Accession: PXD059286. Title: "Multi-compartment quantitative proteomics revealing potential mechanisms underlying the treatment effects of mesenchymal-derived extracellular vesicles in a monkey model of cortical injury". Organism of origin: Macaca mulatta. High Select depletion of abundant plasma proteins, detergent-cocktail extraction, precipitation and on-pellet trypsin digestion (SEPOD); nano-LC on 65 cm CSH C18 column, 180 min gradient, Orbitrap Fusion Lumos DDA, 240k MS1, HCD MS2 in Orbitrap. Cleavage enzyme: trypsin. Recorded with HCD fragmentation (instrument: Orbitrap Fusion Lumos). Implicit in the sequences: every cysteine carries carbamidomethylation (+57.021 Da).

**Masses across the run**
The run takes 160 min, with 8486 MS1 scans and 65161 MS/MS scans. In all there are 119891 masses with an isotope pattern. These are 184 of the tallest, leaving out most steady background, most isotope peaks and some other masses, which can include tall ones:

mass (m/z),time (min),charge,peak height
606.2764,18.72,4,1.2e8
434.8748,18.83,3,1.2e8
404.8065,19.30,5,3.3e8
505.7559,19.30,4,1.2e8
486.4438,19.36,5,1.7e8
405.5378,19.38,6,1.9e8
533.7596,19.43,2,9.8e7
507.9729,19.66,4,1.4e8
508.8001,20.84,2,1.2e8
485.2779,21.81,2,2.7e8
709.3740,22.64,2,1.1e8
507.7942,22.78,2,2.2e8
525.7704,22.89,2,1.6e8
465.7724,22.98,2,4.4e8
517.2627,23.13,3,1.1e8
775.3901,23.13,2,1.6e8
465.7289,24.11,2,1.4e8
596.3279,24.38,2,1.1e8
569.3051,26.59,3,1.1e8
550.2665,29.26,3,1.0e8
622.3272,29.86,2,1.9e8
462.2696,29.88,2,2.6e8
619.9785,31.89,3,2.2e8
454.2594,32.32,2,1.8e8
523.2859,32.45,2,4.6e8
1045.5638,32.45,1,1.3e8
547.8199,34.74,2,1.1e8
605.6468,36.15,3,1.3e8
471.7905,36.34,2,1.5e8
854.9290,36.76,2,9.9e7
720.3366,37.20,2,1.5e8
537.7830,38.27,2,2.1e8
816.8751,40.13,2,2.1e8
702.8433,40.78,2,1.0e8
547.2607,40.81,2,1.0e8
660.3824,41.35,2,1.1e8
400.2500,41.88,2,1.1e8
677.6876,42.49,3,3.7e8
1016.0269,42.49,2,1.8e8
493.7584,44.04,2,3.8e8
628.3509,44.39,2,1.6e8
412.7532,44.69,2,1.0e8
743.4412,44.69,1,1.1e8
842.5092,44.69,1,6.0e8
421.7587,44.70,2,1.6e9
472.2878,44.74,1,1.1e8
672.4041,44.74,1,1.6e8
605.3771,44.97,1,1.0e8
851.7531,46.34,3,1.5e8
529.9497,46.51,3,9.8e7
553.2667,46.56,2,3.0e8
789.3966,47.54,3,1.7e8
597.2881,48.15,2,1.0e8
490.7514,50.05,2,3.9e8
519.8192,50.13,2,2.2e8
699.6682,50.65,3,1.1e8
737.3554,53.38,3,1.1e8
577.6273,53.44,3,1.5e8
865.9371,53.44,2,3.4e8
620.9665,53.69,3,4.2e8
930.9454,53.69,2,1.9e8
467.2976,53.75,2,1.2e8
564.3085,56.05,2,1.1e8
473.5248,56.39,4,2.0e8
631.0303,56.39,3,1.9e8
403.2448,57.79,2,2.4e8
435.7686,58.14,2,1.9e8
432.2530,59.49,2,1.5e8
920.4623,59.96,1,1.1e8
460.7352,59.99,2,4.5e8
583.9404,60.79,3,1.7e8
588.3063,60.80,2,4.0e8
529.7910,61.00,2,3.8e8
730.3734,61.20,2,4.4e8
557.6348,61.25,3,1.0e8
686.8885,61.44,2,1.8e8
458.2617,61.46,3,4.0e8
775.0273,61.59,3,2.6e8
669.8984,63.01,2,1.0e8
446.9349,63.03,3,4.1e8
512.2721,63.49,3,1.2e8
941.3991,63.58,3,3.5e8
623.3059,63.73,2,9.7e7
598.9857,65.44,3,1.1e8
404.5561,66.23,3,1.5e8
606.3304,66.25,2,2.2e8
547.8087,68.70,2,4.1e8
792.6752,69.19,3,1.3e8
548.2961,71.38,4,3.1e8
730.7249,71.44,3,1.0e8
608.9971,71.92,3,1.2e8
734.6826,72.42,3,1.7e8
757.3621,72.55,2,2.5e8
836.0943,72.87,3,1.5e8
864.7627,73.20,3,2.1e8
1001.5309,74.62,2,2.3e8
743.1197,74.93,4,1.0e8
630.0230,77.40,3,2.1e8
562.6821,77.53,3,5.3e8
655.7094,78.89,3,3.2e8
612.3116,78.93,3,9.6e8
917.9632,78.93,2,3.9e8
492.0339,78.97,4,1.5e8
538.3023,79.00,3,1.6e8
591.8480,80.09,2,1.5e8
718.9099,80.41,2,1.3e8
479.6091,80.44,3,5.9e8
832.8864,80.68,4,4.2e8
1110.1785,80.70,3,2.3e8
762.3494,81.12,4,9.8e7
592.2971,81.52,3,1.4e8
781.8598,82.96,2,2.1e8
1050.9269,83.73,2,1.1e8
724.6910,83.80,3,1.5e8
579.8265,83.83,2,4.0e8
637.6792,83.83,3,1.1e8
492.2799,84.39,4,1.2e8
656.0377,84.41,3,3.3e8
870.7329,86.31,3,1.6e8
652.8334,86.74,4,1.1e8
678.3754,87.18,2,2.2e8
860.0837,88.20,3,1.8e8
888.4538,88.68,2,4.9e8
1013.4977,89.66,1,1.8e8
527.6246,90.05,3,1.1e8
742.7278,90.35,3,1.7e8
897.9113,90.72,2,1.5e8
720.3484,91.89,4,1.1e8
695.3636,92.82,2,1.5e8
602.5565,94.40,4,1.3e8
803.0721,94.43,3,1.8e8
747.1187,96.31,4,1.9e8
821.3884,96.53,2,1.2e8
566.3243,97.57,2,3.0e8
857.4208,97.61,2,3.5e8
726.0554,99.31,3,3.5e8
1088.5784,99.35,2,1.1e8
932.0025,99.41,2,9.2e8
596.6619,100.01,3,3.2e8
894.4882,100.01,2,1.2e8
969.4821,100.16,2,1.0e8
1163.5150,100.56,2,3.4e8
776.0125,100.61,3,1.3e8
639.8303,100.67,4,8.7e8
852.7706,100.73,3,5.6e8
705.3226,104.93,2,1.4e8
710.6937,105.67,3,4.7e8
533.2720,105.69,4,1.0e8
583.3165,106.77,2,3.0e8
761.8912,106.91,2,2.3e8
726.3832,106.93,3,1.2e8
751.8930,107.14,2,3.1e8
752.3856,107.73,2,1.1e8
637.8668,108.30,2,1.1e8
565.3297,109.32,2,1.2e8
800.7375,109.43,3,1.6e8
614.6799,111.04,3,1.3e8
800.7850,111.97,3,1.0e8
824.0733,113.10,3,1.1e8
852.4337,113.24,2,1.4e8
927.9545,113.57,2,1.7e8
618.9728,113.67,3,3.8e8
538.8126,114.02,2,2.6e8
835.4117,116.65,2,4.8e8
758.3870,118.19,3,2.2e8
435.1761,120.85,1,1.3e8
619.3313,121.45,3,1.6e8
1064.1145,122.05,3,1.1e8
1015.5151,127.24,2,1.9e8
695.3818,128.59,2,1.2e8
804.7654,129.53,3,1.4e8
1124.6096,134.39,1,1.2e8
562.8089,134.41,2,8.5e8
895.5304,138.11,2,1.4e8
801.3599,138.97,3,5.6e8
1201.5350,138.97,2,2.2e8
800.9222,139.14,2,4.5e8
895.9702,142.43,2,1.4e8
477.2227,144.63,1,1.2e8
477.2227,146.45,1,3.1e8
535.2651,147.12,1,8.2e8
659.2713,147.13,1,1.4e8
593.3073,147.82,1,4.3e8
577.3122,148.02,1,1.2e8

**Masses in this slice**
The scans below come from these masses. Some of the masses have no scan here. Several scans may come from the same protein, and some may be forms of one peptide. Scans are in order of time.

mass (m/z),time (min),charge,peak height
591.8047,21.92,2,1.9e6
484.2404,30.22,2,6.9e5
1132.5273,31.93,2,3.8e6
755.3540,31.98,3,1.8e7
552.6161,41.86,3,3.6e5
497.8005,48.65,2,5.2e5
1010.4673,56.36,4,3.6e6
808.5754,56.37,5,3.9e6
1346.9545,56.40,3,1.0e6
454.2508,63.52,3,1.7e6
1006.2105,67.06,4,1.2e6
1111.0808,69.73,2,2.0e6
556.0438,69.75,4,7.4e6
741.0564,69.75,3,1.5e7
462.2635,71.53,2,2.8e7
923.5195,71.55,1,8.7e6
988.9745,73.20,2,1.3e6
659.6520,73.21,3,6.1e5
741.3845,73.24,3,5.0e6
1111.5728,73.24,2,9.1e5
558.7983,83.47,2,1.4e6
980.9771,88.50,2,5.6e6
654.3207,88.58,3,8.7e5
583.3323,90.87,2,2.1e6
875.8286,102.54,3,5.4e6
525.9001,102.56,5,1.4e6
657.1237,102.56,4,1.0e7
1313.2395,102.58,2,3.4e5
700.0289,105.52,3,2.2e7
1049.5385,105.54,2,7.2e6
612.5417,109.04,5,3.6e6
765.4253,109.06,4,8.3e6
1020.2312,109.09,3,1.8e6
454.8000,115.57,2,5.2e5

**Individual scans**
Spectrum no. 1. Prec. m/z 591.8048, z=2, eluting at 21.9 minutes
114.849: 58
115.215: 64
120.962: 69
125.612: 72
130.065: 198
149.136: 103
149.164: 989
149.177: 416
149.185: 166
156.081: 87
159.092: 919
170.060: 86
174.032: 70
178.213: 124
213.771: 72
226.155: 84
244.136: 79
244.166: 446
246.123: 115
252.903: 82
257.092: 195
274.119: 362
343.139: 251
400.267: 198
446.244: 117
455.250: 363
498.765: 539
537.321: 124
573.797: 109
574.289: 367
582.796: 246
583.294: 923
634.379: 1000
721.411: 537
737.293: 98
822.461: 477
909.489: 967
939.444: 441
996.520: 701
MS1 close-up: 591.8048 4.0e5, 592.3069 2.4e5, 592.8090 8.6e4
Explained peaks:
- 244.166: y2 +PK
- 400.267: y3 +R
- 537.321: y4 +H
- 634.379: y5 +P
- 721.411: y6 +S
- 822.461: y7 +T
- 909.489: y8 +S
- 455.250: y8^2
- 996.520: y9 +S
- 498.765: y9^2
- 274.119: b2 +WS
- 939.444: b8
- 226.155: y2-H2O
- 446.244: y8-H2O^2
- 343.139: b3-H2O
- 246.123: a2
- 582.796: prec-H2O^2
- 583.294: prec-NH3^2
- 159.092: imm(W)
Putative peptide: WSSTSPHRPK, 0.99

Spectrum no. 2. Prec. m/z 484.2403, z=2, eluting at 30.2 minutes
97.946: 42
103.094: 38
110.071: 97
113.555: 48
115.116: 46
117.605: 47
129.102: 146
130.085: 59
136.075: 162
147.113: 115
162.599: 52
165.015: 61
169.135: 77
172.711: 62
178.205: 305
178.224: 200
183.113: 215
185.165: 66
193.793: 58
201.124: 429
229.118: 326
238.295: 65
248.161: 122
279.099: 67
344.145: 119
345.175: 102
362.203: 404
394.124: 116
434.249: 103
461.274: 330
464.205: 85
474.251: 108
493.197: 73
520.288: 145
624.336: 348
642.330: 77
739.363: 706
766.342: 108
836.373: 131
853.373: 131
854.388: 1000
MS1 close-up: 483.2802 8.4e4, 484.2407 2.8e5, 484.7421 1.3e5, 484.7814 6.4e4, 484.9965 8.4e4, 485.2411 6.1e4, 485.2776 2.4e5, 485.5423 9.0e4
Explained peaks:
- 147.113: y1 +K
- 248.161: y2 +T
- 362.203: y3 +N
- 461.274: y4 +V
- 624.336: y5 +Y
- 739.363: y6 +D
- 854.388: y7 +D
- 229.118: b2 +LD
- 344.145: b3 +D
- 129.102: y1-H2O
- 130.085: y1-NH3
- 345.175: y3-NH3
- 836.373: y7-H2O
- 201.124: a2
- 279.099: int. DY
- 394.124: int. DDY
- 493.197: int. DDYV
- 136.075: imm(Y)
Putative peptide: LDDYVNTK, 0.99

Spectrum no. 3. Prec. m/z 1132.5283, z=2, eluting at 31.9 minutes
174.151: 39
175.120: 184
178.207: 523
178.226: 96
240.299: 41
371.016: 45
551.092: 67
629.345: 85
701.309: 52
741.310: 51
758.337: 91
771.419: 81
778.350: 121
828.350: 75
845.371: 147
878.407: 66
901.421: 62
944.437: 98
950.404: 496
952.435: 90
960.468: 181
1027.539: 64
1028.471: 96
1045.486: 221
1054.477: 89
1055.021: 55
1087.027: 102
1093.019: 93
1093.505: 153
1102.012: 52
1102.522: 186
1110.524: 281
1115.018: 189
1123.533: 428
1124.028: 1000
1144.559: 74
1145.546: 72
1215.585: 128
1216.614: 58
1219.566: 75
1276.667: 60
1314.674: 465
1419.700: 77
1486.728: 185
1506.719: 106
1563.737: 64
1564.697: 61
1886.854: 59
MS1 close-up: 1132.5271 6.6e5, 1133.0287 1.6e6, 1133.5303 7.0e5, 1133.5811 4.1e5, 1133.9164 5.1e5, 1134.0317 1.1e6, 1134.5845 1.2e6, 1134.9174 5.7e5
Explained peaks:
- 175.120: y1 +R
- 701.309: y5
- 758.337: y6 +G
- 845.371: y7 +S
- 944.437: y8 +V
- 1045.486: y9 +T
- 1144.559: y10 +V
- 1215.585: y11 +A
- 1314.674: y12 +V
- 1486.728: y14 +GD
- 960.468: y17^2 +NYR
- 778.350: b7
- 950.404: b9 +GD
- 1219.566: b12 +VAV
- 1419.700: b14 +TV
- 1506.719: b15 +S
- 1563.737: b16 +G
- 901.421: b18^2 +HT
- 741.310: y6-NH3
- 828.350: y7-NH3
- 1028.471: y9-NH3
- 1123.533: prec-H2O^2
- 1124.028: prec-NH3^2
Putative peptide: GTGENYRGDVAVTVSGHTCQR, 0.99

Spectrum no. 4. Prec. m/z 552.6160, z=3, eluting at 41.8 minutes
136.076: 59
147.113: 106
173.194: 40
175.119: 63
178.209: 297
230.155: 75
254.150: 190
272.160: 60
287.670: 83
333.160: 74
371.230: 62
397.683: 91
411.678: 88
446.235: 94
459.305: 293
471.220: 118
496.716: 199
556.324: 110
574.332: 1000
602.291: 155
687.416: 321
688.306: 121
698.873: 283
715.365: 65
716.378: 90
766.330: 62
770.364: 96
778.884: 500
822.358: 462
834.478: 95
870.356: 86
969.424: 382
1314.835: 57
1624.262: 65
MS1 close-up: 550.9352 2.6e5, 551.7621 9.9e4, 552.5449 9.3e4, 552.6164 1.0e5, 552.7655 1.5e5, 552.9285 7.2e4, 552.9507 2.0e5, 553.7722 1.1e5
Explained peaks:
- 147.113: y1 +K
- 459.305: y4 +GRV
- 230.155: y4^2
- 574.332: y5 +N(+0.98)
- 287.670: y5^2
- 687.416: y6 +L
- 834.478: y7 +F
- 698.873: y11^2
- 778.884: y12^2 +C
- 822.358: b6
- 411.678: b6^2
- 969.424: b7 +F
- 770.364: y12-NH3^2
- 136.076: imm(Y)
Putative peptide: VCNRYEFLN(+0.98)GRVK, 0.99

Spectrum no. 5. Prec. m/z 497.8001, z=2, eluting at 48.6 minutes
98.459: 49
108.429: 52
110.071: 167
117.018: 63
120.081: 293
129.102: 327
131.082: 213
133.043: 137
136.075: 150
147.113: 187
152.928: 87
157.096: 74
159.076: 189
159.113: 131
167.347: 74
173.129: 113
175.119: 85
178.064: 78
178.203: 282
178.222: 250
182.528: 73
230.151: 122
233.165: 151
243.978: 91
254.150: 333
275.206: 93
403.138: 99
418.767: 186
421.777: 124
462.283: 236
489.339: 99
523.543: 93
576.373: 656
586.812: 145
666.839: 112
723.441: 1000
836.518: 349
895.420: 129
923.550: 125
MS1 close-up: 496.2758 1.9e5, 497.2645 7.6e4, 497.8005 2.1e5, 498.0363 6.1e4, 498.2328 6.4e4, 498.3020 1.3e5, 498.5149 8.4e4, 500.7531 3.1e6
Explained peaks:
- 147.113: y1 +K
- 275.206: y2 +K
- 489.339: y4 +IT
- 576.373: y5 +S
- 723.441: y6 +F
- 836.518: y7 +L
- 418.767: y7^2
- 923.550: y8 +S
- 462.283: y8^2
- 159.076: b2 +AS
- 129.102: y1-H2O
- 254.150: b3-H2O
- 131.082: a2
- 230.151: int. TK
- 120.081: imm(F)
Putative peptide: ASLFSITKK, 0.99

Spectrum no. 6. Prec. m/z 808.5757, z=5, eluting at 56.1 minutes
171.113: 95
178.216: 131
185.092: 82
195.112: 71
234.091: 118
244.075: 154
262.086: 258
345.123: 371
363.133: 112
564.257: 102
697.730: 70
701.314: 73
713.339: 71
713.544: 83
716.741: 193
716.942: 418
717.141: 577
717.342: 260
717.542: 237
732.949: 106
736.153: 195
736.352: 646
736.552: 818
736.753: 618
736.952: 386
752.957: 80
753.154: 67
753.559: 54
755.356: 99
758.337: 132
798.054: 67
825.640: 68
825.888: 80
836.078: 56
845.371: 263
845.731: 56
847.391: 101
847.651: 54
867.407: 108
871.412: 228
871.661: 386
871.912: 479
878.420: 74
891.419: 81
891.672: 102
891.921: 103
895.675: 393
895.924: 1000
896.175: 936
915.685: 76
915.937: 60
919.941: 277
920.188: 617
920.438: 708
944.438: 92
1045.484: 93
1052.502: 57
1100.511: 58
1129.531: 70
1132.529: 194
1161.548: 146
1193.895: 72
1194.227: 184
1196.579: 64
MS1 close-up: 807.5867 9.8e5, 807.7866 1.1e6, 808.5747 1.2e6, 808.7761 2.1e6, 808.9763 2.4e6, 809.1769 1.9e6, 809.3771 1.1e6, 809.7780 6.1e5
Against scan 3, this peptide measures about 1774.80 Da heavier. Recurring here: scan 3's y5, y6, y7, y8 and y9.
Explained peaks:
- 564.257: y4
- 701.314: y5 +H
- 758.337: y6 +G
- 845.371: y7 +S
- 944.438: y8 +V
- 1045.484: y9 +T
- 736.352: y20^3
- 1132.529: y21^2 +G
- 755.356: y21^3
- 1196.579: y22^2 +K
- 798.054: y22^3
- 1161.548: y32^3
- 1193.895: y33^3 +P
- 736.153: y34^5 +P
- 262.086: b2 +CT
- 363.133: b3 +T
- 244.075: b2-H2O
- 345.123: b3-H2O
- 234.091: a2
- 1194.227: y33^3+i
Putative peptide: CTTPPPSSGPTYQCLKGTGENYRGDVAVTVSGHTCQR, 0.90

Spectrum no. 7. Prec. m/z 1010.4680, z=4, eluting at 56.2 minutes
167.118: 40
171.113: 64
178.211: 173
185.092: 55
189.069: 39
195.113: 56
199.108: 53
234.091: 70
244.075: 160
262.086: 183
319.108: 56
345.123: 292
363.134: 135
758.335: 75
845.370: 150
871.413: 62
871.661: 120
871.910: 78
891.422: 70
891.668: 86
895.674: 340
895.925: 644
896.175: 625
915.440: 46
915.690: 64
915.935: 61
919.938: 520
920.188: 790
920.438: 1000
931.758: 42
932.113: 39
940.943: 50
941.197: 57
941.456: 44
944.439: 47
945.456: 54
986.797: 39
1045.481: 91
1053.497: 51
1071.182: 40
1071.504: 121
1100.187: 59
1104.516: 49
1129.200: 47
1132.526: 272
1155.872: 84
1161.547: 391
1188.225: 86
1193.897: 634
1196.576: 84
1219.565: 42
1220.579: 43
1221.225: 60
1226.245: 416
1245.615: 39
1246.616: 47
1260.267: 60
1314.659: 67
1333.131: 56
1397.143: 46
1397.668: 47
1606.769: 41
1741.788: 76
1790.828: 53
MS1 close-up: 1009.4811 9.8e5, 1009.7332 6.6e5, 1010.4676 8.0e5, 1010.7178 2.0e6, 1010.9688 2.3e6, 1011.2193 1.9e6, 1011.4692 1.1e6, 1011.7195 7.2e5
The same neutral mass as scan 6, in a different charge state and at about the same time. Shared peaks include scan 6's y6, y7, y8, y9, y21^2, y22^2, y32^3 and y33^3.
Explained peaks:
- 758.335: y6
- 845.370: y7 +S
- 944.439: y8 +V
- 1045.481: y9 +T
- 1314.659: y12 +VAV
- 1053.497: y19^2
- 1132.526: y21^2 +GT
- 1196.576: y22^2 +K
- 1333.131: y24^2 +CL
- 1071.182: y29^3
- 1100.187: y30^3 +S
- 1129.200: y31^3 +S
- 1161.547: y32^3 +P
- 1193.897: y33^3 +P
- 1226.245: y34^3 +P
- 919.938: y34^4
- 262.086: b2 +CT
- 363.134: b3 +T
- 244.075: b2-H2O
- 345.123: b3-H2O
- 234.091: a2
- 920.188: y34^4+i
- 920.438: y34^4+2i
Putative peptide: CTTPPPSSGPTYQCLKGTGENYRGDVAVTVSGHTCQR, 0.90

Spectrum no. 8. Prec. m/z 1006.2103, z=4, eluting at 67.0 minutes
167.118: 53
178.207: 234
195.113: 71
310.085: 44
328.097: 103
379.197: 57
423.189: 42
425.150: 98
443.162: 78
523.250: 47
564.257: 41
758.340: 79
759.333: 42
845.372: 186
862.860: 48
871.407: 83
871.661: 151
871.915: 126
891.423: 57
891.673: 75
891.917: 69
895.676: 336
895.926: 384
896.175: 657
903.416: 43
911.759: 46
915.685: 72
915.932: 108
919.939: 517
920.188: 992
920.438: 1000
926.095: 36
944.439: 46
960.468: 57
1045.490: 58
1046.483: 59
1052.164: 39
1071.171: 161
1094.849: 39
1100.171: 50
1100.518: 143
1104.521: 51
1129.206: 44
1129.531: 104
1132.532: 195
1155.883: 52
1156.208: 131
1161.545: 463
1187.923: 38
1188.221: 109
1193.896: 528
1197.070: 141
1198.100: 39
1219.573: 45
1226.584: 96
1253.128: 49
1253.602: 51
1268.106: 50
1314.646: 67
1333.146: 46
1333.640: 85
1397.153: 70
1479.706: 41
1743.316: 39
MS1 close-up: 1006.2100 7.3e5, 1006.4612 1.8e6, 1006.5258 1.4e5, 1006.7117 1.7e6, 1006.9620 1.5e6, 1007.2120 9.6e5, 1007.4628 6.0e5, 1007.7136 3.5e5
Explained peaks: nothing assigned
Putative peptide: unidentified

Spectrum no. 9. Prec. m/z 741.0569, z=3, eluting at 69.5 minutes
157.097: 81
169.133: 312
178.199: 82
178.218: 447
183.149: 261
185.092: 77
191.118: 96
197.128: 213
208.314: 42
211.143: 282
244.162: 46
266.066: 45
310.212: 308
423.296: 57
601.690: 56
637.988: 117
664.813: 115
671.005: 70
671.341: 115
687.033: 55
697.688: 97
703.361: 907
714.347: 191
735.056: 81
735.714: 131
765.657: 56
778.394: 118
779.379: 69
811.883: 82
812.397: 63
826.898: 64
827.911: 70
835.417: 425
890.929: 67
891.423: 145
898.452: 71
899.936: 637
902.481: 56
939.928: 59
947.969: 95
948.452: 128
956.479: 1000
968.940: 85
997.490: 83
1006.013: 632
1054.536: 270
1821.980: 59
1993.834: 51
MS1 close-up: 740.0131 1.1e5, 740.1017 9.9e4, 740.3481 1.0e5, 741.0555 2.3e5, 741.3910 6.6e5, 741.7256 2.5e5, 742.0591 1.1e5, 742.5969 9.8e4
Explained peaks:
- 898.452: y7
- 1054.536: y8 +R
- 664.813: y10^2 +CN
- 714.347: y11^2 +V
- 778.394: y12^2 +K
- 835.417: y13^2 +N
- 899.936: y14^2 +E
- 956.479: y15^2 +I
- 637.988: y15^3
- 1006.013: y16^2 +V
- 703.361: y17^3 +P
- 211.143: b2 +LP
- 310.212: b3 +V
- 423.296: b4 +I
- 826.898: y13-NH3^2
- 890.929: y14-H2O^2
- 891.423: y14-NH3^2
- 947.969: y15-NH3^2
- 997.490: y16-NH3^2
- 183.149: a2
- 735.056: prec-H2O^3
- 169.133: int. PV-CO
- 197.128: int. PV
Putative peptide: LPVIENKVCNRYEFLNGR, 0.99

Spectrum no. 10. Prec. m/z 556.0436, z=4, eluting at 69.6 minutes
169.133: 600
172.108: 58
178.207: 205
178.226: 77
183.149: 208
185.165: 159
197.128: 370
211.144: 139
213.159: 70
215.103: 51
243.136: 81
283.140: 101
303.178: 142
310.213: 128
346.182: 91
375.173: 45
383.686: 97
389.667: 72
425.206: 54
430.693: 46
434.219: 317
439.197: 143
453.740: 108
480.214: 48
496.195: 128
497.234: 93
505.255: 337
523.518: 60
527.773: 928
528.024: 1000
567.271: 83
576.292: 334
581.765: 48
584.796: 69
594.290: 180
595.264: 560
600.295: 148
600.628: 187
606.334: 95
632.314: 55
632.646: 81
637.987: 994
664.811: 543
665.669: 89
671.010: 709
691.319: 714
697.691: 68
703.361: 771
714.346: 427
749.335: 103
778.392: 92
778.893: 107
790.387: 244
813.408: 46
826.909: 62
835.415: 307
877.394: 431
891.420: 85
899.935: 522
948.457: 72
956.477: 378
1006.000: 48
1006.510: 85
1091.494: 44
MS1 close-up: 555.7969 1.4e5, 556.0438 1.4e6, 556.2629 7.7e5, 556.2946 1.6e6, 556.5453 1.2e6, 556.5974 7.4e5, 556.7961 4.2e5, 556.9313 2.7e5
The same neutral mass as scan 9, in a different charge state and at about the same time. Shared peaks include that scan's y10^2, y11^2, y12^2, y13^2, y14^2, y15^2, y15^3 and y17^3.
Explained peaks:
- 346.182: y3 +NGR
- 606.334: y5 +FL
- 527.773: y8^2 +RYE
- 584.796: y9^2 +N
- 664.811: y10^2 +C
- 714.346: y11^2 +V
- 778.392: y12^2 +K
- 835.415: y13^2 +N
- 899.935: y14^2 +E
- 600.295: y14^3
- 956.477: y15^2 +I
- 637.987: y15^3
- 671.010: y16^3 +V
- 703.361: y17^3 +P
- 211.144: b2 +LP
- 310.213: b3 +V
- 891.420: y14-NH3^2
- 183.149: a2
- 169.133: int. PV-CO
- 185.165: int. VI-CO
- 197.128: int. PV
- 213.159: int. VI
- 600.628: y14^3+i
- 778.893: y12^2+i
Putative peptide: LPVIENKVCNRYEFLNGR, 0.99
Probable second peptide in the scan: DWHGVPGQVDAAMAGR (3+, m/z 556.26): y3 303.178, y4 434.219, b4 496.195, y5 505.255, y6 576.292, b5 595.264, y7 691.319, b7 749.335, y8 790.387, b8 877.394, b10 1091.494

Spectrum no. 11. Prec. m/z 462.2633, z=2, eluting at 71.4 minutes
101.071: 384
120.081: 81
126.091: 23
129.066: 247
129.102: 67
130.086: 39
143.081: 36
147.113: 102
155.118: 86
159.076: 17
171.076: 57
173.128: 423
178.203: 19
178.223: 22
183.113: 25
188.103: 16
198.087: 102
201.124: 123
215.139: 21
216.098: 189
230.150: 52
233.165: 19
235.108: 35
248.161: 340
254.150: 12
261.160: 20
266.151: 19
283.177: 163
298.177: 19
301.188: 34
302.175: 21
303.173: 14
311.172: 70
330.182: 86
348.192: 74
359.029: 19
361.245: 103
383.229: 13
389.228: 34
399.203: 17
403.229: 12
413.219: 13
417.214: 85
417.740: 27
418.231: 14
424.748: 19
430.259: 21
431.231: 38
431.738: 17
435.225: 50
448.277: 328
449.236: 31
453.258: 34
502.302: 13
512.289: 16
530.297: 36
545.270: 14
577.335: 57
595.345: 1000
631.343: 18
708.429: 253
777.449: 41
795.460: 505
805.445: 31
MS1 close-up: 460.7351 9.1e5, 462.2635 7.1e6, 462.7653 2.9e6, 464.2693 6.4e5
Explained peaks:
- 147.113: y1 +K
- 248.161: y2 +T
- 361.245: y3 +I
- 448.277: y4 +S
- 595.345: y5 +F
- 298.177: y5^2
- 708.429: y6 +L
- 795.460: y7 +S
- 129.066: b2 +GA
- 216.098: b3 +S
- 129.102: y1-H2O
- 130.086: y1-NH3
- 230.150: y2-H2O
- 577.335: y5-H2O
- 777.449: y7-H2O
- 389.228: y7-H2O^2
- 424.748: y8-H2O^2
- 198.087: b3-H2O
- 311.172: b4-H2O
- 545.270: b6-H2O
- 101.071: a2
- 188.103: a3
- 453.258: prec-H2O^2
- 159.076: int. AS
- 173.128: int. SL-CO
- 183.113: int. SL-H2O
- 201.124: int. SL
- 215.139: int. IT
- 233.165: int. LF-CO
- 235.108: int. FS
- 261.160: int. LF
- 330.182: int. SLF-H2O
- 348.192: int. SLF
- 435.225: int. SLFS
- 120.081: imm(F)
Putative peptide: GASLFSITK, 0.99

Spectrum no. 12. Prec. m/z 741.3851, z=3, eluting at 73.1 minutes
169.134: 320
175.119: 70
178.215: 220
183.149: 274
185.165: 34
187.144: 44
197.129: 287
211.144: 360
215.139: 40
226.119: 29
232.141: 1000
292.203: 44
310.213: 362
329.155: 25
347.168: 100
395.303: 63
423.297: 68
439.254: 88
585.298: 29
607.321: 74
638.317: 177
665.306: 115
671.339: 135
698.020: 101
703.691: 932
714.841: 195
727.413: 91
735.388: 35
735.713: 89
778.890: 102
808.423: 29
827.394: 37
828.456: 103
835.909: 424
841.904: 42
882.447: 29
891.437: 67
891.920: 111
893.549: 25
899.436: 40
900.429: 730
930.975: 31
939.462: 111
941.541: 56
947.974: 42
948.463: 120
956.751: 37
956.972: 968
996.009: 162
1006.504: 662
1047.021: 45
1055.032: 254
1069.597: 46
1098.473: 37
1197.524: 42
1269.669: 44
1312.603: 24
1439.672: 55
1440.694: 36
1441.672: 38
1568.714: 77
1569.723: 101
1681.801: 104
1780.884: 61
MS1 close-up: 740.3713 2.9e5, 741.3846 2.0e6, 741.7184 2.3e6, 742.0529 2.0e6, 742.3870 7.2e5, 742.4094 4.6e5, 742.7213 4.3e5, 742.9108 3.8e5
Relative to scan 9, the neutral mass is about 0.98 Da heavier. Shared peaks include scan 9's b2, b3 and b4. Shifted by that mass, divided by the ion's charge: that scan's y7 to 899.436, y10^2 to 665.306, y11^2 to 714.841, y12^2 to 778.890, y13^2 to 835.909.
Explained peaks:
- 175.119: y1 +R
- 232.141: y2 +G
- 347.168: y3 +N(+0.98)
- 607.321: y5 +FL
- 899.436: y7 +YE
- 665.306: y10^2 +CNR
- 714.841: y11^2 +V
- 778.890: y12^2 +K
- 835.909: y13^2 +N
- 900.429: y14^2 +E
- 956.972: y15^2 +I
- 638.317: y15^3
- 1006.504: y16^2 +V
- 671.339: y16^3
- 1055.032: y17^2 +P
- 703.691: y17^3
- 211.144: b2 +LP
- 310.213: b3 +V
- 423.297: b4 +I
- 893.549: b8
- 808.423: b13^2
- 996.009: b16^2 +FLN(+0.98)
- 329.155: y3-H2O
- 827.394: y13-NH3^2
- 891.920: y14-NH3^2
- 947.974: y15-H2O^2
- 948.463: y15-NH3^2
- 292.203: b3-H2O
- 183.149: a2
- 395.303: a4
- 735.388: prec-H2O^3
- 735.713: prec-NH3^3
- 169.134: int. PV-CO
- 197.129: int. PV
- 439.254: int. PVIE
Putative peptide: LPVIENKVCNRYEFLN(+0.98)GR, 0.99

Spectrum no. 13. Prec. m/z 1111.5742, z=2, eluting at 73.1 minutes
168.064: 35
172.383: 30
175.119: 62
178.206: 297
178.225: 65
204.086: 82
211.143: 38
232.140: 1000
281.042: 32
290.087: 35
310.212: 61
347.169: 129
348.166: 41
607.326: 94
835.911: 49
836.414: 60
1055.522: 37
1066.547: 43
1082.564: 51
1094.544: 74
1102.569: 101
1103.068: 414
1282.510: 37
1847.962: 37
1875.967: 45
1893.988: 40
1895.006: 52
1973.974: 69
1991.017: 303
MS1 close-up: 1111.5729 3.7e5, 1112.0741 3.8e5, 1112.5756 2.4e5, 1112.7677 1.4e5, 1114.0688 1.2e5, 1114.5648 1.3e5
The same neutral mass as scan 12, in a different charge state and at about the same time. Shared peaks include that scan's b2, b3, y1, y2, y3, y5 and y13^2.
Explained peaks:
- 175.119: y1 +R
- 232.140: y2 +G
- 347.169: y3 +N(+0.98)
- 607.326: y5 +FL
- 1055.522: y8 +RYE
- 835.911: y13^2
- 211.143: b2 +LP
- 310.212: b3 +V
- 1875.967: b15
- 1991.017: b16 +N(+0.98)
- 1973.974: b16-NH3
- 1102.569: prec-H2O^2
- 1103.068: prec-NH3^2
- 836.414: y13^2+i
Putative peptide: LPVIENKVCNRYEFLN(+0.98)GR, 0.90

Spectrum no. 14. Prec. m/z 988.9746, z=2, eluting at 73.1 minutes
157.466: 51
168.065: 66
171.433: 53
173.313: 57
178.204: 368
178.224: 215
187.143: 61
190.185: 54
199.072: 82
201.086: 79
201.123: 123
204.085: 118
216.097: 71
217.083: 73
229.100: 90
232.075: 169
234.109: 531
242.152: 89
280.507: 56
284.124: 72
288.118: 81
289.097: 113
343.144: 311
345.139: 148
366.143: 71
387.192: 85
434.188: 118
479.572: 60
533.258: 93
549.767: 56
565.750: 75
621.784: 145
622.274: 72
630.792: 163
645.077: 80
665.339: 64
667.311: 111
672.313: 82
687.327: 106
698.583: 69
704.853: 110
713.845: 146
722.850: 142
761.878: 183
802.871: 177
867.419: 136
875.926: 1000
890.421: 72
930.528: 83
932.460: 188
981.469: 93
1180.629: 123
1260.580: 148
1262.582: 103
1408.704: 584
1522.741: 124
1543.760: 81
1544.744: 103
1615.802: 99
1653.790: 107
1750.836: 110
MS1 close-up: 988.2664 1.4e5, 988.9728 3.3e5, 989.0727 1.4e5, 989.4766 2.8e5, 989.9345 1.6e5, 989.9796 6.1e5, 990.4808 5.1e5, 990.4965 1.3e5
Explained peaks:
- 234.109: y2 +SQ
- 434.188: y4 +AE
- 533.258: y5 +V
- 232.075: b2 +CA
- 289.097: b3 +G
- 1260.580: b12
- 630.792: b12^2
- 687.327: b13^2 +L
- 722.850: b14^2 +A
- 1543.760: b15 +V
- 216.097: y2-H2O
- 217.083: y2-NH3
- 345.139: y3-H2O
- 621.784: b12-H2O^2
- 622.274: b12-NH3^2
- 713.845: b14-H2O^2
- 242.152: int. AVA
- 284.124: int. GPE
- 288.118: int. AES
Putative peptide: CAGPEAM(+15.99)KGQTLLAVAESQ, 0.90

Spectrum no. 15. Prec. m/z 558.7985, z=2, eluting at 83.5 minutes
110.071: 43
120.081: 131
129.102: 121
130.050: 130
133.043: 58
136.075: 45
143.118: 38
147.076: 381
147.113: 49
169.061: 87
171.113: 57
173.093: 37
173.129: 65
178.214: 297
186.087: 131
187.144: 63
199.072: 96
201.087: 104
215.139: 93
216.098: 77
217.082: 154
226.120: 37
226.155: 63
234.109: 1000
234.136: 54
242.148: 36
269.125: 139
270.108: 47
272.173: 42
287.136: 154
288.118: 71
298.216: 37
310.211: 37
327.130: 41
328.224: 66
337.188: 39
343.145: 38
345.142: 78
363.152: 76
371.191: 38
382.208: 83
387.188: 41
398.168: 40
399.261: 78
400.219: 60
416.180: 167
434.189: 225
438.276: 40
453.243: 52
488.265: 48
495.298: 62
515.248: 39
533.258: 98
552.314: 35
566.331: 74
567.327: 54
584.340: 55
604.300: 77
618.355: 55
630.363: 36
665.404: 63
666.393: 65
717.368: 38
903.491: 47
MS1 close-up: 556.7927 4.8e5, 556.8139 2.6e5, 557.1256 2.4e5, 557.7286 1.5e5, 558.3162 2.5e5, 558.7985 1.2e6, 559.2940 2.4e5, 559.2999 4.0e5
Relative to scan 14, the neutral mass is about 860.35 Da lighter. Recurring here: that scan's y2, y4 and y5. Moved by the same mass: scan 14's b12 to 400.219 (b4 here).
Explained peaks:
- 147.076: y1 +Q
- 234.109: y2 +S
- 363.152: y3 +E
- 434.189: y4 +A
- 533.258: y5 +V
- 604.300: y6 +A
- 186.087: b2 +GQ
- 287.136: b3 +T
- 400.219: b4 +L
- 584.340: b6 +LA
- 130.050: y1-NH3
- 216.098: y2-H2O
- 217.082: y2-NH3
- 345.142: y3-H2O
- 416.180: y4-H2O
- 515.248: y5-H2O
- 169.061: b2-NH3
- 269.125: b3-H2O
- 270.108: b3-NH3
- 382.208: b4-H2O
- 495.298: b5-H2O
- 566.331: b6-H2O
- 665.404: b7-H2O
- 143.118: int. AV-CO
- 171.113: int. AV
- 173.093: int. AE-CO
- 187.144: int. TL-CO
- 201.087: int. AE
- 215.139: int. TL
- 242.148: int. AVA
- 288.118: int. AES
- 310.211: int. TLL-H2O
- 328.224: int. TLL
- 371.191: int. AVAE
- 387.188: int. VAES
- 399.261: int. TLLA
Putative peptide: GQTLLAVAESQ, 0.99

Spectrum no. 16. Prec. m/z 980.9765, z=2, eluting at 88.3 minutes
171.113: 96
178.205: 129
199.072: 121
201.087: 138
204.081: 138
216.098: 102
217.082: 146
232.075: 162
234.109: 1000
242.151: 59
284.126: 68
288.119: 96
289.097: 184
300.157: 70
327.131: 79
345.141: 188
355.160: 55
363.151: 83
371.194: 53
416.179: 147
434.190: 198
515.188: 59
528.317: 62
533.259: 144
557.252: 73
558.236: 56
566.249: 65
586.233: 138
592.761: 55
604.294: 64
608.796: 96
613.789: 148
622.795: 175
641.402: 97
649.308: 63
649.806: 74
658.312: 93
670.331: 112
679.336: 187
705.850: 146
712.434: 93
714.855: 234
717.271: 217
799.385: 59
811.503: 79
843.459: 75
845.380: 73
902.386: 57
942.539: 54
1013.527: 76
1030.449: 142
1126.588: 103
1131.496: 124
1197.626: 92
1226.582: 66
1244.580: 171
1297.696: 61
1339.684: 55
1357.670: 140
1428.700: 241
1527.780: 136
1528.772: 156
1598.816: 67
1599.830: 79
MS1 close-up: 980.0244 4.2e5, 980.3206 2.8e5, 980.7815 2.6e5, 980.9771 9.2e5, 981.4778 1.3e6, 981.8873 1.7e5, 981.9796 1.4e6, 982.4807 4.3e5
Relative to scan 14, the neutral mass is about 16.00 Da lighter. Recurring here: scan 14's b2, b3, y2, y4 and y5. Shifted by that mass, divided by the ion's charge: that scan's b12 to 1244.580, b12^2 to 622.795, b13^2 to 679.336, b14^2 to 714.855, b15 to 1527.780.
Explained peaks:
- 234.109: y2 +SQ
- 363.151: y3 +E
- 434.190: y4 +A
- 533.259: y5 +V
- 604.294: y6 +A
- 232.075: b2 +CA
- 289.097: b3 +G
- 515.188: b5 +PE
- 586.233: b6 +A
- 717.271: b7 +M
- 845.380: b8 +K
- 902.386: b9 +G
- 1030.449: b10 +Q
- 1131.496: b11 +T
- 566.249: b11^2
- 1244.580: b12 +L
- 622.795: b12^2
- 1357.670: b13 +L
- 679.336: b13^2
- 1428.700: b14 +A
- 714.855: b14^2
- 1527.780: b15 +V
- 1598.816: b16 +A
- 216.098: y2-H2O
- 217.082: y2-NH3
- 345.141: y3-H2O
- 416.179: y4-H2O
- 557.252: b11-H2O^2
- 1226.582: b12-H2O
- 613.789: b12-H2O^2
- 670.331: b13-H2O^2
- 705.850: b14-H2O^2
- 204.081: a2
- 558.236: a6
- 171.113: int. AV
- 201.087: int. EA
- 242.151: int. AVA
- 284.126: int. GPE
- 288.119: int. AES
- 300.157: int. VAE
- 355.160: int. AGPE
- 371.194: int. AVAE
- 1528.772: b15+i
- 1599.830: b16+i
Putative peptide: CAGPEAMKGQTLLAVAESQ, 0.99

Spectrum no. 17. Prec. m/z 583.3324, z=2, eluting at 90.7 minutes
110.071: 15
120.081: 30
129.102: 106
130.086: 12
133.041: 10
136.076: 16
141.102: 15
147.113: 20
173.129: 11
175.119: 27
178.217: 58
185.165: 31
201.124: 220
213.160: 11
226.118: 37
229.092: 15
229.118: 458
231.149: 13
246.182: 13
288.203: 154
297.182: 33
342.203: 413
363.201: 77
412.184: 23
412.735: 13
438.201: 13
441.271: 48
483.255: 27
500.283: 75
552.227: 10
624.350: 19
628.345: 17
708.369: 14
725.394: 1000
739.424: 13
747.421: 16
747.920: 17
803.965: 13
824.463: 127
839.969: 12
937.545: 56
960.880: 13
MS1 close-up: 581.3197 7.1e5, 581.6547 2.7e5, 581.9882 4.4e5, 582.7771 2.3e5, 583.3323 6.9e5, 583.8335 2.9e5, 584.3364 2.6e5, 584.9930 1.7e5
Explained peaks:
- 175.119: y1 +R
- 288.203: y2 +L
- 500.283: y4 +PD
- 628.345: y5 +Q
- 725.394: y6 +P
- 363.201: y6^2
- 824.463: y7 +V
- 412.735: y7^2
- 937.545: y8 +L
- 229.118: b2 +DL
- 342.203: b3 +L
- 441.271: b4 +V
- 483.255: y4-NH3
- 708.369: y6-NH3
- 201.124: a2
- 185.165: int. LV-CO
- 213.160: int. LV
- 226.118: int. PQ
- 438.201: int. PQPD
Putative peptide: DLLVPQPDLR, 0.99

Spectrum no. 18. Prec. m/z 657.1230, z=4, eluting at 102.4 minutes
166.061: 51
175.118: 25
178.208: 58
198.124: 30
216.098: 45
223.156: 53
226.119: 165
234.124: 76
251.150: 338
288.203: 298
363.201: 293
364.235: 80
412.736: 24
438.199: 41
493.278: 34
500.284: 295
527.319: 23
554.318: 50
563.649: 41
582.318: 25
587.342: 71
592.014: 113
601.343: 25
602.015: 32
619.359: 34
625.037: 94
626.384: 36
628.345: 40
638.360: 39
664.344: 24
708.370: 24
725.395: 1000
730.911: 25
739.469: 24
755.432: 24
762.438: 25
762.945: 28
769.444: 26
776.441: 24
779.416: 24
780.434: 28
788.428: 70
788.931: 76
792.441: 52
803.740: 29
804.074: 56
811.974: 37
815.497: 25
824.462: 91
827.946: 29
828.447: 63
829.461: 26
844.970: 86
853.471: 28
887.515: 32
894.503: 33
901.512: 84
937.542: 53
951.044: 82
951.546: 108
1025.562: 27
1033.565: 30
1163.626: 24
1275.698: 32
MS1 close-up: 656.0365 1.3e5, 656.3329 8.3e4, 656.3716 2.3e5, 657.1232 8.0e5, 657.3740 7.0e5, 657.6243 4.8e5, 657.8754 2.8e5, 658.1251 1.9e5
Compared with scan 17, this peptide measures about 1459.81 Da heavier. Shared peaks include that scan's y2, y4, y5, y6, y6^2, y7, y7^2 and y8.
Explained peaks:
- 175.118: y1 +R
- 288.203: y2 +L
- 500.284: y4 +PD
- 628.345: y5 +Q
- 725.395: y6 +P
- 363.201: y6^2
- 824.462: y7 +V
- 412.736: y7^2
- 937.542: y8 +L
- 251.150: b2 +LH
- 364.235: b3 +L
- 493.278: b4 +E
- 664.344: b6 +GN
- 792.441: b7 +K
- 1275.698: b11
- 638.360: b11^2
- 730.911: b13^2 +GK
- 788.428: b14^2 +D
- 844.970: b15^2 +L
- 563.649: b15^3
- 901.512: b16^2 +L
- 601.343: b16^3
- 951.044: b17^2 +V
- 708.370: y6-NH3
- 887.515: b8-H2O
- 779.416: b14-H2O^2
- 223.156: a2
- 198.124: int. PQ-CO
- 226.119: int. PQ
- 438.199: int. PQPD
- 788.931: b14^2+i
- 951.546: b17^2+i
Putative peptide: LHLEGNKLQELGKDLLVPQPDLR, 0.99

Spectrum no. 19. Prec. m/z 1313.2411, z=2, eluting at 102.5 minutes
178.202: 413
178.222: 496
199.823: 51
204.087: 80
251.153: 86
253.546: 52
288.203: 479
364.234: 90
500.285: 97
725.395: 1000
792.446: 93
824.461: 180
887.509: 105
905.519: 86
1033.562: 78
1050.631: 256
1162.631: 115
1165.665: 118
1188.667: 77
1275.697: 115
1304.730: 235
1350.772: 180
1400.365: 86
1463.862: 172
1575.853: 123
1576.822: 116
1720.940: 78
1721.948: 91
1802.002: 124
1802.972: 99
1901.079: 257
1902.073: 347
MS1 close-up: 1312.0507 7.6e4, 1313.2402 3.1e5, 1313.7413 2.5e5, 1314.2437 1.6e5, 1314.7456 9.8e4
The same neutral mass as scan 18, at another charge and at about the same time. Shared peaks include scan 18's b2, b3, b7, b11, y2, y4, y6 and y7.
Explained peaks:
- 288.203: y2 +LR
- 500.285: y4 +PD
- 725.395: y6 +PQ
- 824.461: y7 +V
- 1050.631: y9 +LL
- 1165.665: y10 +D
- 1350.772: y12 +GK
- 1463.862: y13 +L
- 1720.940: y15 +QE
- 251.153: b2 +LH
- 364.234: b3 +L
- 792.446: b7
- 905.519: b8 +L
- 1033.562: b9 +Q
- 1162.631: b10 +E
- 1275.697: b11 +L
- 1575.853: b14 +GKD
- 1802.002: b16 +LL
- 1901.079: b17 +V
- 887.509: b8-H2O
- 1304.730: prec-NH3^2
- 1721.948: y15+i
- 1902.073: b17+i
Putative peptide: LHLEGNKLQELGKDLLVPQPDLR, 0.99

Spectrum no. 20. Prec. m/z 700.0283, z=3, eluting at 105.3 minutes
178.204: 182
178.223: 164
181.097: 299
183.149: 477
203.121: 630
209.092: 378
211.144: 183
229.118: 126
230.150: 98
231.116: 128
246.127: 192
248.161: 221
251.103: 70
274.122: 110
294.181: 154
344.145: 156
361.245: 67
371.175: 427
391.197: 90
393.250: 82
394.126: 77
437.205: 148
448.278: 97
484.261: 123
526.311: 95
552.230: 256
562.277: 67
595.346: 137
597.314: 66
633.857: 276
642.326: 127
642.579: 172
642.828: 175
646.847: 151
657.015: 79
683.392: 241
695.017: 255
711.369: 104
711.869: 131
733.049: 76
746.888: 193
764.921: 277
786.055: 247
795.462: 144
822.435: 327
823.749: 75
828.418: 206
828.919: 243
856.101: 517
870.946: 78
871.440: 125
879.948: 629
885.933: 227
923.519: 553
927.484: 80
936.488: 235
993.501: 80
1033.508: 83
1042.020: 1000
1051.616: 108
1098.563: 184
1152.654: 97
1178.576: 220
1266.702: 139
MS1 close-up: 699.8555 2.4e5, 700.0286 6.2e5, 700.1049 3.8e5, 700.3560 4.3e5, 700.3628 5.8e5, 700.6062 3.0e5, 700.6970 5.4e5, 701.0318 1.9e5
Relative to scan 11, the neutral mass is about 1174.55 Da heavier. Recurring here: that scan's y2, y3, y4, y5 and y7.
Explained peaks:
- 248.161: y2 +TK
- 361.245: y3 +I
- 448.278: y4 +S
- 595.346: y5 +F
- 795.462: y7 +SL
- 923.519: y9 +GA
- 1051.616: y10 +K
- 526.311: y10^2
- 1152.654: y11 +T
- 1266.702: y12 +N
- 633.857: y12^2
- 683.392: y13^2 +V
- 764.921: y14^2 +Y
- 822.435: y15^2 +D
- 879.948: y16^2 +D
- 936.488: y17^2 +L
- 657.015: y18^3 +P
- 230.150: y2-H2O
- 870.946: y16-H2O^2
- 871.440: y16-NH3^2
- 927.484: y17-H2O^2
- 209.092: b2-H2O
- 437.205: b4-H2O
- 552.230: b5-H2O
- 344.145: int. LDD
- 394.126: int. DDY
Putative peptide: EPLDDYVNTKGASLFSITK, 0.99

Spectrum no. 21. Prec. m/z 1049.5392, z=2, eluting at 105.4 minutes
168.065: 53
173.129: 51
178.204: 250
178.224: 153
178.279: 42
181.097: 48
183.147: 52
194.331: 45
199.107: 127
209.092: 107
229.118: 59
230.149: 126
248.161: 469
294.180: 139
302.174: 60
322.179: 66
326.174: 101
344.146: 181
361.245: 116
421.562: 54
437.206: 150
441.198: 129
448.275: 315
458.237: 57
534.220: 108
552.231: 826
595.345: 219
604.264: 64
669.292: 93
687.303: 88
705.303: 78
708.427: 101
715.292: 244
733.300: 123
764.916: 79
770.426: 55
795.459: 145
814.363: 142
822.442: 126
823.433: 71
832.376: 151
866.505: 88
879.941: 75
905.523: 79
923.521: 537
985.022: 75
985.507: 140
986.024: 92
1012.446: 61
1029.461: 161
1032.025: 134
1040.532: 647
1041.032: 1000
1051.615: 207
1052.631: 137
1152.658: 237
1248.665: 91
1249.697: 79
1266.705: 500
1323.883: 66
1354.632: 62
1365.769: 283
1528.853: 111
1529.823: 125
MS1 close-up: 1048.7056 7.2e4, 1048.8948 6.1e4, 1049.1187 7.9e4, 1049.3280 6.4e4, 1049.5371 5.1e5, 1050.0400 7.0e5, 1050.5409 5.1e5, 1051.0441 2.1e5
The same neutral mass as scan 20, at another charge and at about the same time. Shared peaks include that scan's y7, y9, y10, y11, y12, y14^2, y15^2 and y16^2.
Explained peaks:
- 248.161: y2 +TK
- 361.245: y3 +I
- 448.275: y4 +S
- 595.345: y5 +F
- 708.427: y6 +L
- 795.459: y7 +S
- 866.505: y8 +A
- 923.521: y9 +G
- 1051.615: y10 +K
- 1152.658: y11 +T
- 1266.705: y12 +N
- 1365.769: y13 +V
- 1528.853: y14 +Y
- 764.916: y14^2
- 822.442: y15^2 +D
- 879.941: y16^2 +D
- 985.022: y18^2 +PL
- 733.300: b6
- 832.376: b7 +V
- 230.149: y2-H2O
- 905.523: y9-H2O
- 1249.697: y12-NH3
- 209.092: b2-H2O
- 322.179: b3-H2O
- 437.206: b4-H2O
- 552.231: b5-H2O
- 715.292: b6-H2O
- 814.363: b7-H2O
- 1029.461: b9-H2O
- 687.303: b13-NH3^2
- 199.107: a2
- 1040.532: prec-H2O^2
- 1041.032: prec-NH3^2
- 229.118: int. LD
- 344.146: int. LDD
- 441.198: int. PLDD
- 604.264: int. PLDDY
Putative peptide: EPLDDYVNTKGASLFSITK, 0.99

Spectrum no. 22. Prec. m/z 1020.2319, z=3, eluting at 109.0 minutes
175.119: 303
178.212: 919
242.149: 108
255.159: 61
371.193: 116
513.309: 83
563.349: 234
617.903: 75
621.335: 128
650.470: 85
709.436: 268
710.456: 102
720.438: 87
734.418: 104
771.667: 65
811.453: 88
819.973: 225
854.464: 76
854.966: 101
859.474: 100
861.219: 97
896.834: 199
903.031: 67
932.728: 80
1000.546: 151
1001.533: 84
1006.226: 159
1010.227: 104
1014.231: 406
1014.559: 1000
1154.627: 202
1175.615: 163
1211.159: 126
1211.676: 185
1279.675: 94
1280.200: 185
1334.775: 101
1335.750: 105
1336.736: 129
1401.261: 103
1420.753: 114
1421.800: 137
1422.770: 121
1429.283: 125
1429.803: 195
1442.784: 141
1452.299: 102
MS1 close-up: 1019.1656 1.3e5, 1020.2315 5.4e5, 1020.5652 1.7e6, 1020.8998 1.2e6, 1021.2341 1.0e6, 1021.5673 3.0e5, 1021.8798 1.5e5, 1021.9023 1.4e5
Explained peaks:
- 175.119: y1 +R
- 513.309: y4 +PQL
- 709.436: y6 +PV
- 563.349: y9^2 +FLR
- 819.973: y14^2
- 896.834: y23^3
- 242.149: b2 +LQ
- 371.193: b3 +E
- 621.335: b5 +LH
- 734.418: b6 +L
- 1420.753: b12
- 854.464: b15^2 +SLS
- 1175.615: b20^2
- 1442.784: b25^2
- 1421.800: y12-NH3
- 811.453: y14-NH3^2
- 1154.627: y20-NH3^2
- 1211.159: y21-NH3^2
- 1335.750: y23-H2O^2
- 1014.231: prec-H2O^3
- 1014.559: prec-NH3^3
- 854.966: b15^2+i
Putative peptide: LQELHLSSNRLESLSPEFLRPVPQLR, 0.90

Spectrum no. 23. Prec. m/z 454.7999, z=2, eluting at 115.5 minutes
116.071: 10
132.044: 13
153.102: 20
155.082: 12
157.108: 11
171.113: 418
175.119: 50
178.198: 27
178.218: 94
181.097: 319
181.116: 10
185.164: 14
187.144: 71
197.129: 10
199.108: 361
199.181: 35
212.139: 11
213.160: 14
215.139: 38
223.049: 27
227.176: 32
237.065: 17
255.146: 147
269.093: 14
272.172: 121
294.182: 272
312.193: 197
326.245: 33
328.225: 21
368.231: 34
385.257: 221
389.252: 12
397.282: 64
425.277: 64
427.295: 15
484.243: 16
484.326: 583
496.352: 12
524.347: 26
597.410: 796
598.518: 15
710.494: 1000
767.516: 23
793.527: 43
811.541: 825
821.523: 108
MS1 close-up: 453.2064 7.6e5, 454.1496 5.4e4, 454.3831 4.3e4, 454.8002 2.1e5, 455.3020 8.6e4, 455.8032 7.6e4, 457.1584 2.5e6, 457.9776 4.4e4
Explained peaks:
- 175.119: y1 +R
- 385.257: y3 +PL
- 484.326: y4 +V
- 227.176: b2 +LI
- 425.277: b4 +PT
- 524.347: b5 +V
- 157.108: y1-H2O
- 368.231: y3-NH3
- 389.252: y7-H2O^2
- 199.181: a2
- 397.282: a4
- 496.352: a5
Putative peptide: LIPTVPLR, 0.35

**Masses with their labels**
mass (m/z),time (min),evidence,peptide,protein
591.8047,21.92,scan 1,WSSTSPHRPK,a variant or close relative of PLG
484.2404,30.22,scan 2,LDDYVNTK,PLG
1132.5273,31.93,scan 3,GTGENYRGDVAVTVSGHTCQR,a variant or close relative of PLG
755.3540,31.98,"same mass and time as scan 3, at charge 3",GTGENYRGDVAVTVSGHTCQR,a variant or close relative of PLG
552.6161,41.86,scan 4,VCNRYEFLN(+0.98)GRVK,a variant or close relative of PLG
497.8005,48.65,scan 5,ASLFSITKK,PLG
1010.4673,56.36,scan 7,CTTPPPSSGPTYQCLKGTGENYRGDVAVTVSGHTCQR,a variant or close relative of PLG
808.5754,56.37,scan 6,CTTPPPSSGPTYQCLKGTGENYRGDVAVTVSGHTCQR,a variant or close relative of PLG
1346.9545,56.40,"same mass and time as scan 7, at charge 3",CTTPPPSSGPTYQCLKGTGENYRGDVAVTVSGHTCQR,a variant or close relative of PLG
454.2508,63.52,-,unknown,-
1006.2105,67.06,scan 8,unknown,-
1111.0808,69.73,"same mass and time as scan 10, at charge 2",LPVIENKVCNRYEFLNGR,a variant or close relative of PLG
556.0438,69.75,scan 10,LPVIENKVCNRYEFLNGR,a variant or close relative of PLG
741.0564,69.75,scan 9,LPVIENKVCNRYEFLNGR,a variant or close relative of PLG
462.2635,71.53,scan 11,GASLFSITK,PLG
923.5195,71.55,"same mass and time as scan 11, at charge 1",GASLFSITK,PLG
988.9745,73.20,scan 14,CAGPEAM(+15.99)KGQTLLAVAESQ,LRG1
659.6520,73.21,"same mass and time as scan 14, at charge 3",CAGPEAM(+15.99)KGQTLLAVAESQ,LRG1
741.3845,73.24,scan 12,LPVIENKVCNRYEFLN(+0.98)GR,a variant or close relative of PLG
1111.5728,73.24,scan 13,LPVIENKVCNRYEFLN(+0.98)GR,a variant or close relative of PLG
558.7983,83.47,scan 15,GQTLLAVAESQ,LRG1
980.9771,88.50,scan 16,CAGPEAMKGQTLLAVAESQ,LRG1
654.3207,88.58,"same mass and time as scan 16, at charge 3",CAGPEAMKGQTLLAVAESQ,LRG1
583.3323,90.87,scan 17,DLLVPQPDLR,LRG1
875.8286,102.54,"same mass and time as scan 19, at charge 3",LHLEGNKLQELGKDLLVPQPDLR,LRG1
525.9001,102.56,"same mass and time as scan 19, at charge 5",LHLEGNKLQELGKDLLVPQPDLR,LRG1
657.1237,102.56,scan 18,LHLEGNKLQELGKDLLVPQPDLR,LRG1
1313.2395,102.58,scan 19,LHLEGNKLQELGKDLLVPQPDLR,LRG1
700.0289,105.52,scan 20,EPLDDYVNTKGASLFSITK,PLG
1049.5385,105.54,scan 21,EPLDDYVNTKGASLFSITK,PLG
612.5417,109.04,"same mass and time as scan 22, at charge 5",LQELHLSSNRLESLSPEFLRPVPQLR,LRG1
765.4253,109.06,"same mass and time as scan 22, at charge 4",LQELHLSSNRLESLSPEFLRPVPQLR,LRG1
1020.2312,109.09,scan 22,LQELHLSSNRLESLSPEFLRPVPQLR,LRG1
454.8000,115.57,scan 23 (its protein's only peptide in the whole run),LIPTVPLR (only a guess),"U6 small nuclear RNA (adenine-(43)-N(6))-methyltransferase (G7NHU2), if the peptide is right (rests on one peptide)"

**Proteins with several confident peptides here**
- Scans 1, 2, 3, 4, 5, 6, 7, 9, 10, 11, 12, 13, 20 and 21: 9 peptides of Plasminogen (PLG, P12545) or of its close relatives.
- Scans 14, 15, 16, 17, 18, 19 and 22: 5 peptides of Leucine rich alpha-2-glycoprotein 1 (LRG1, F7HCV8). These scans cover residues 130-155, 253-275 and 365-383 of its 383 residues.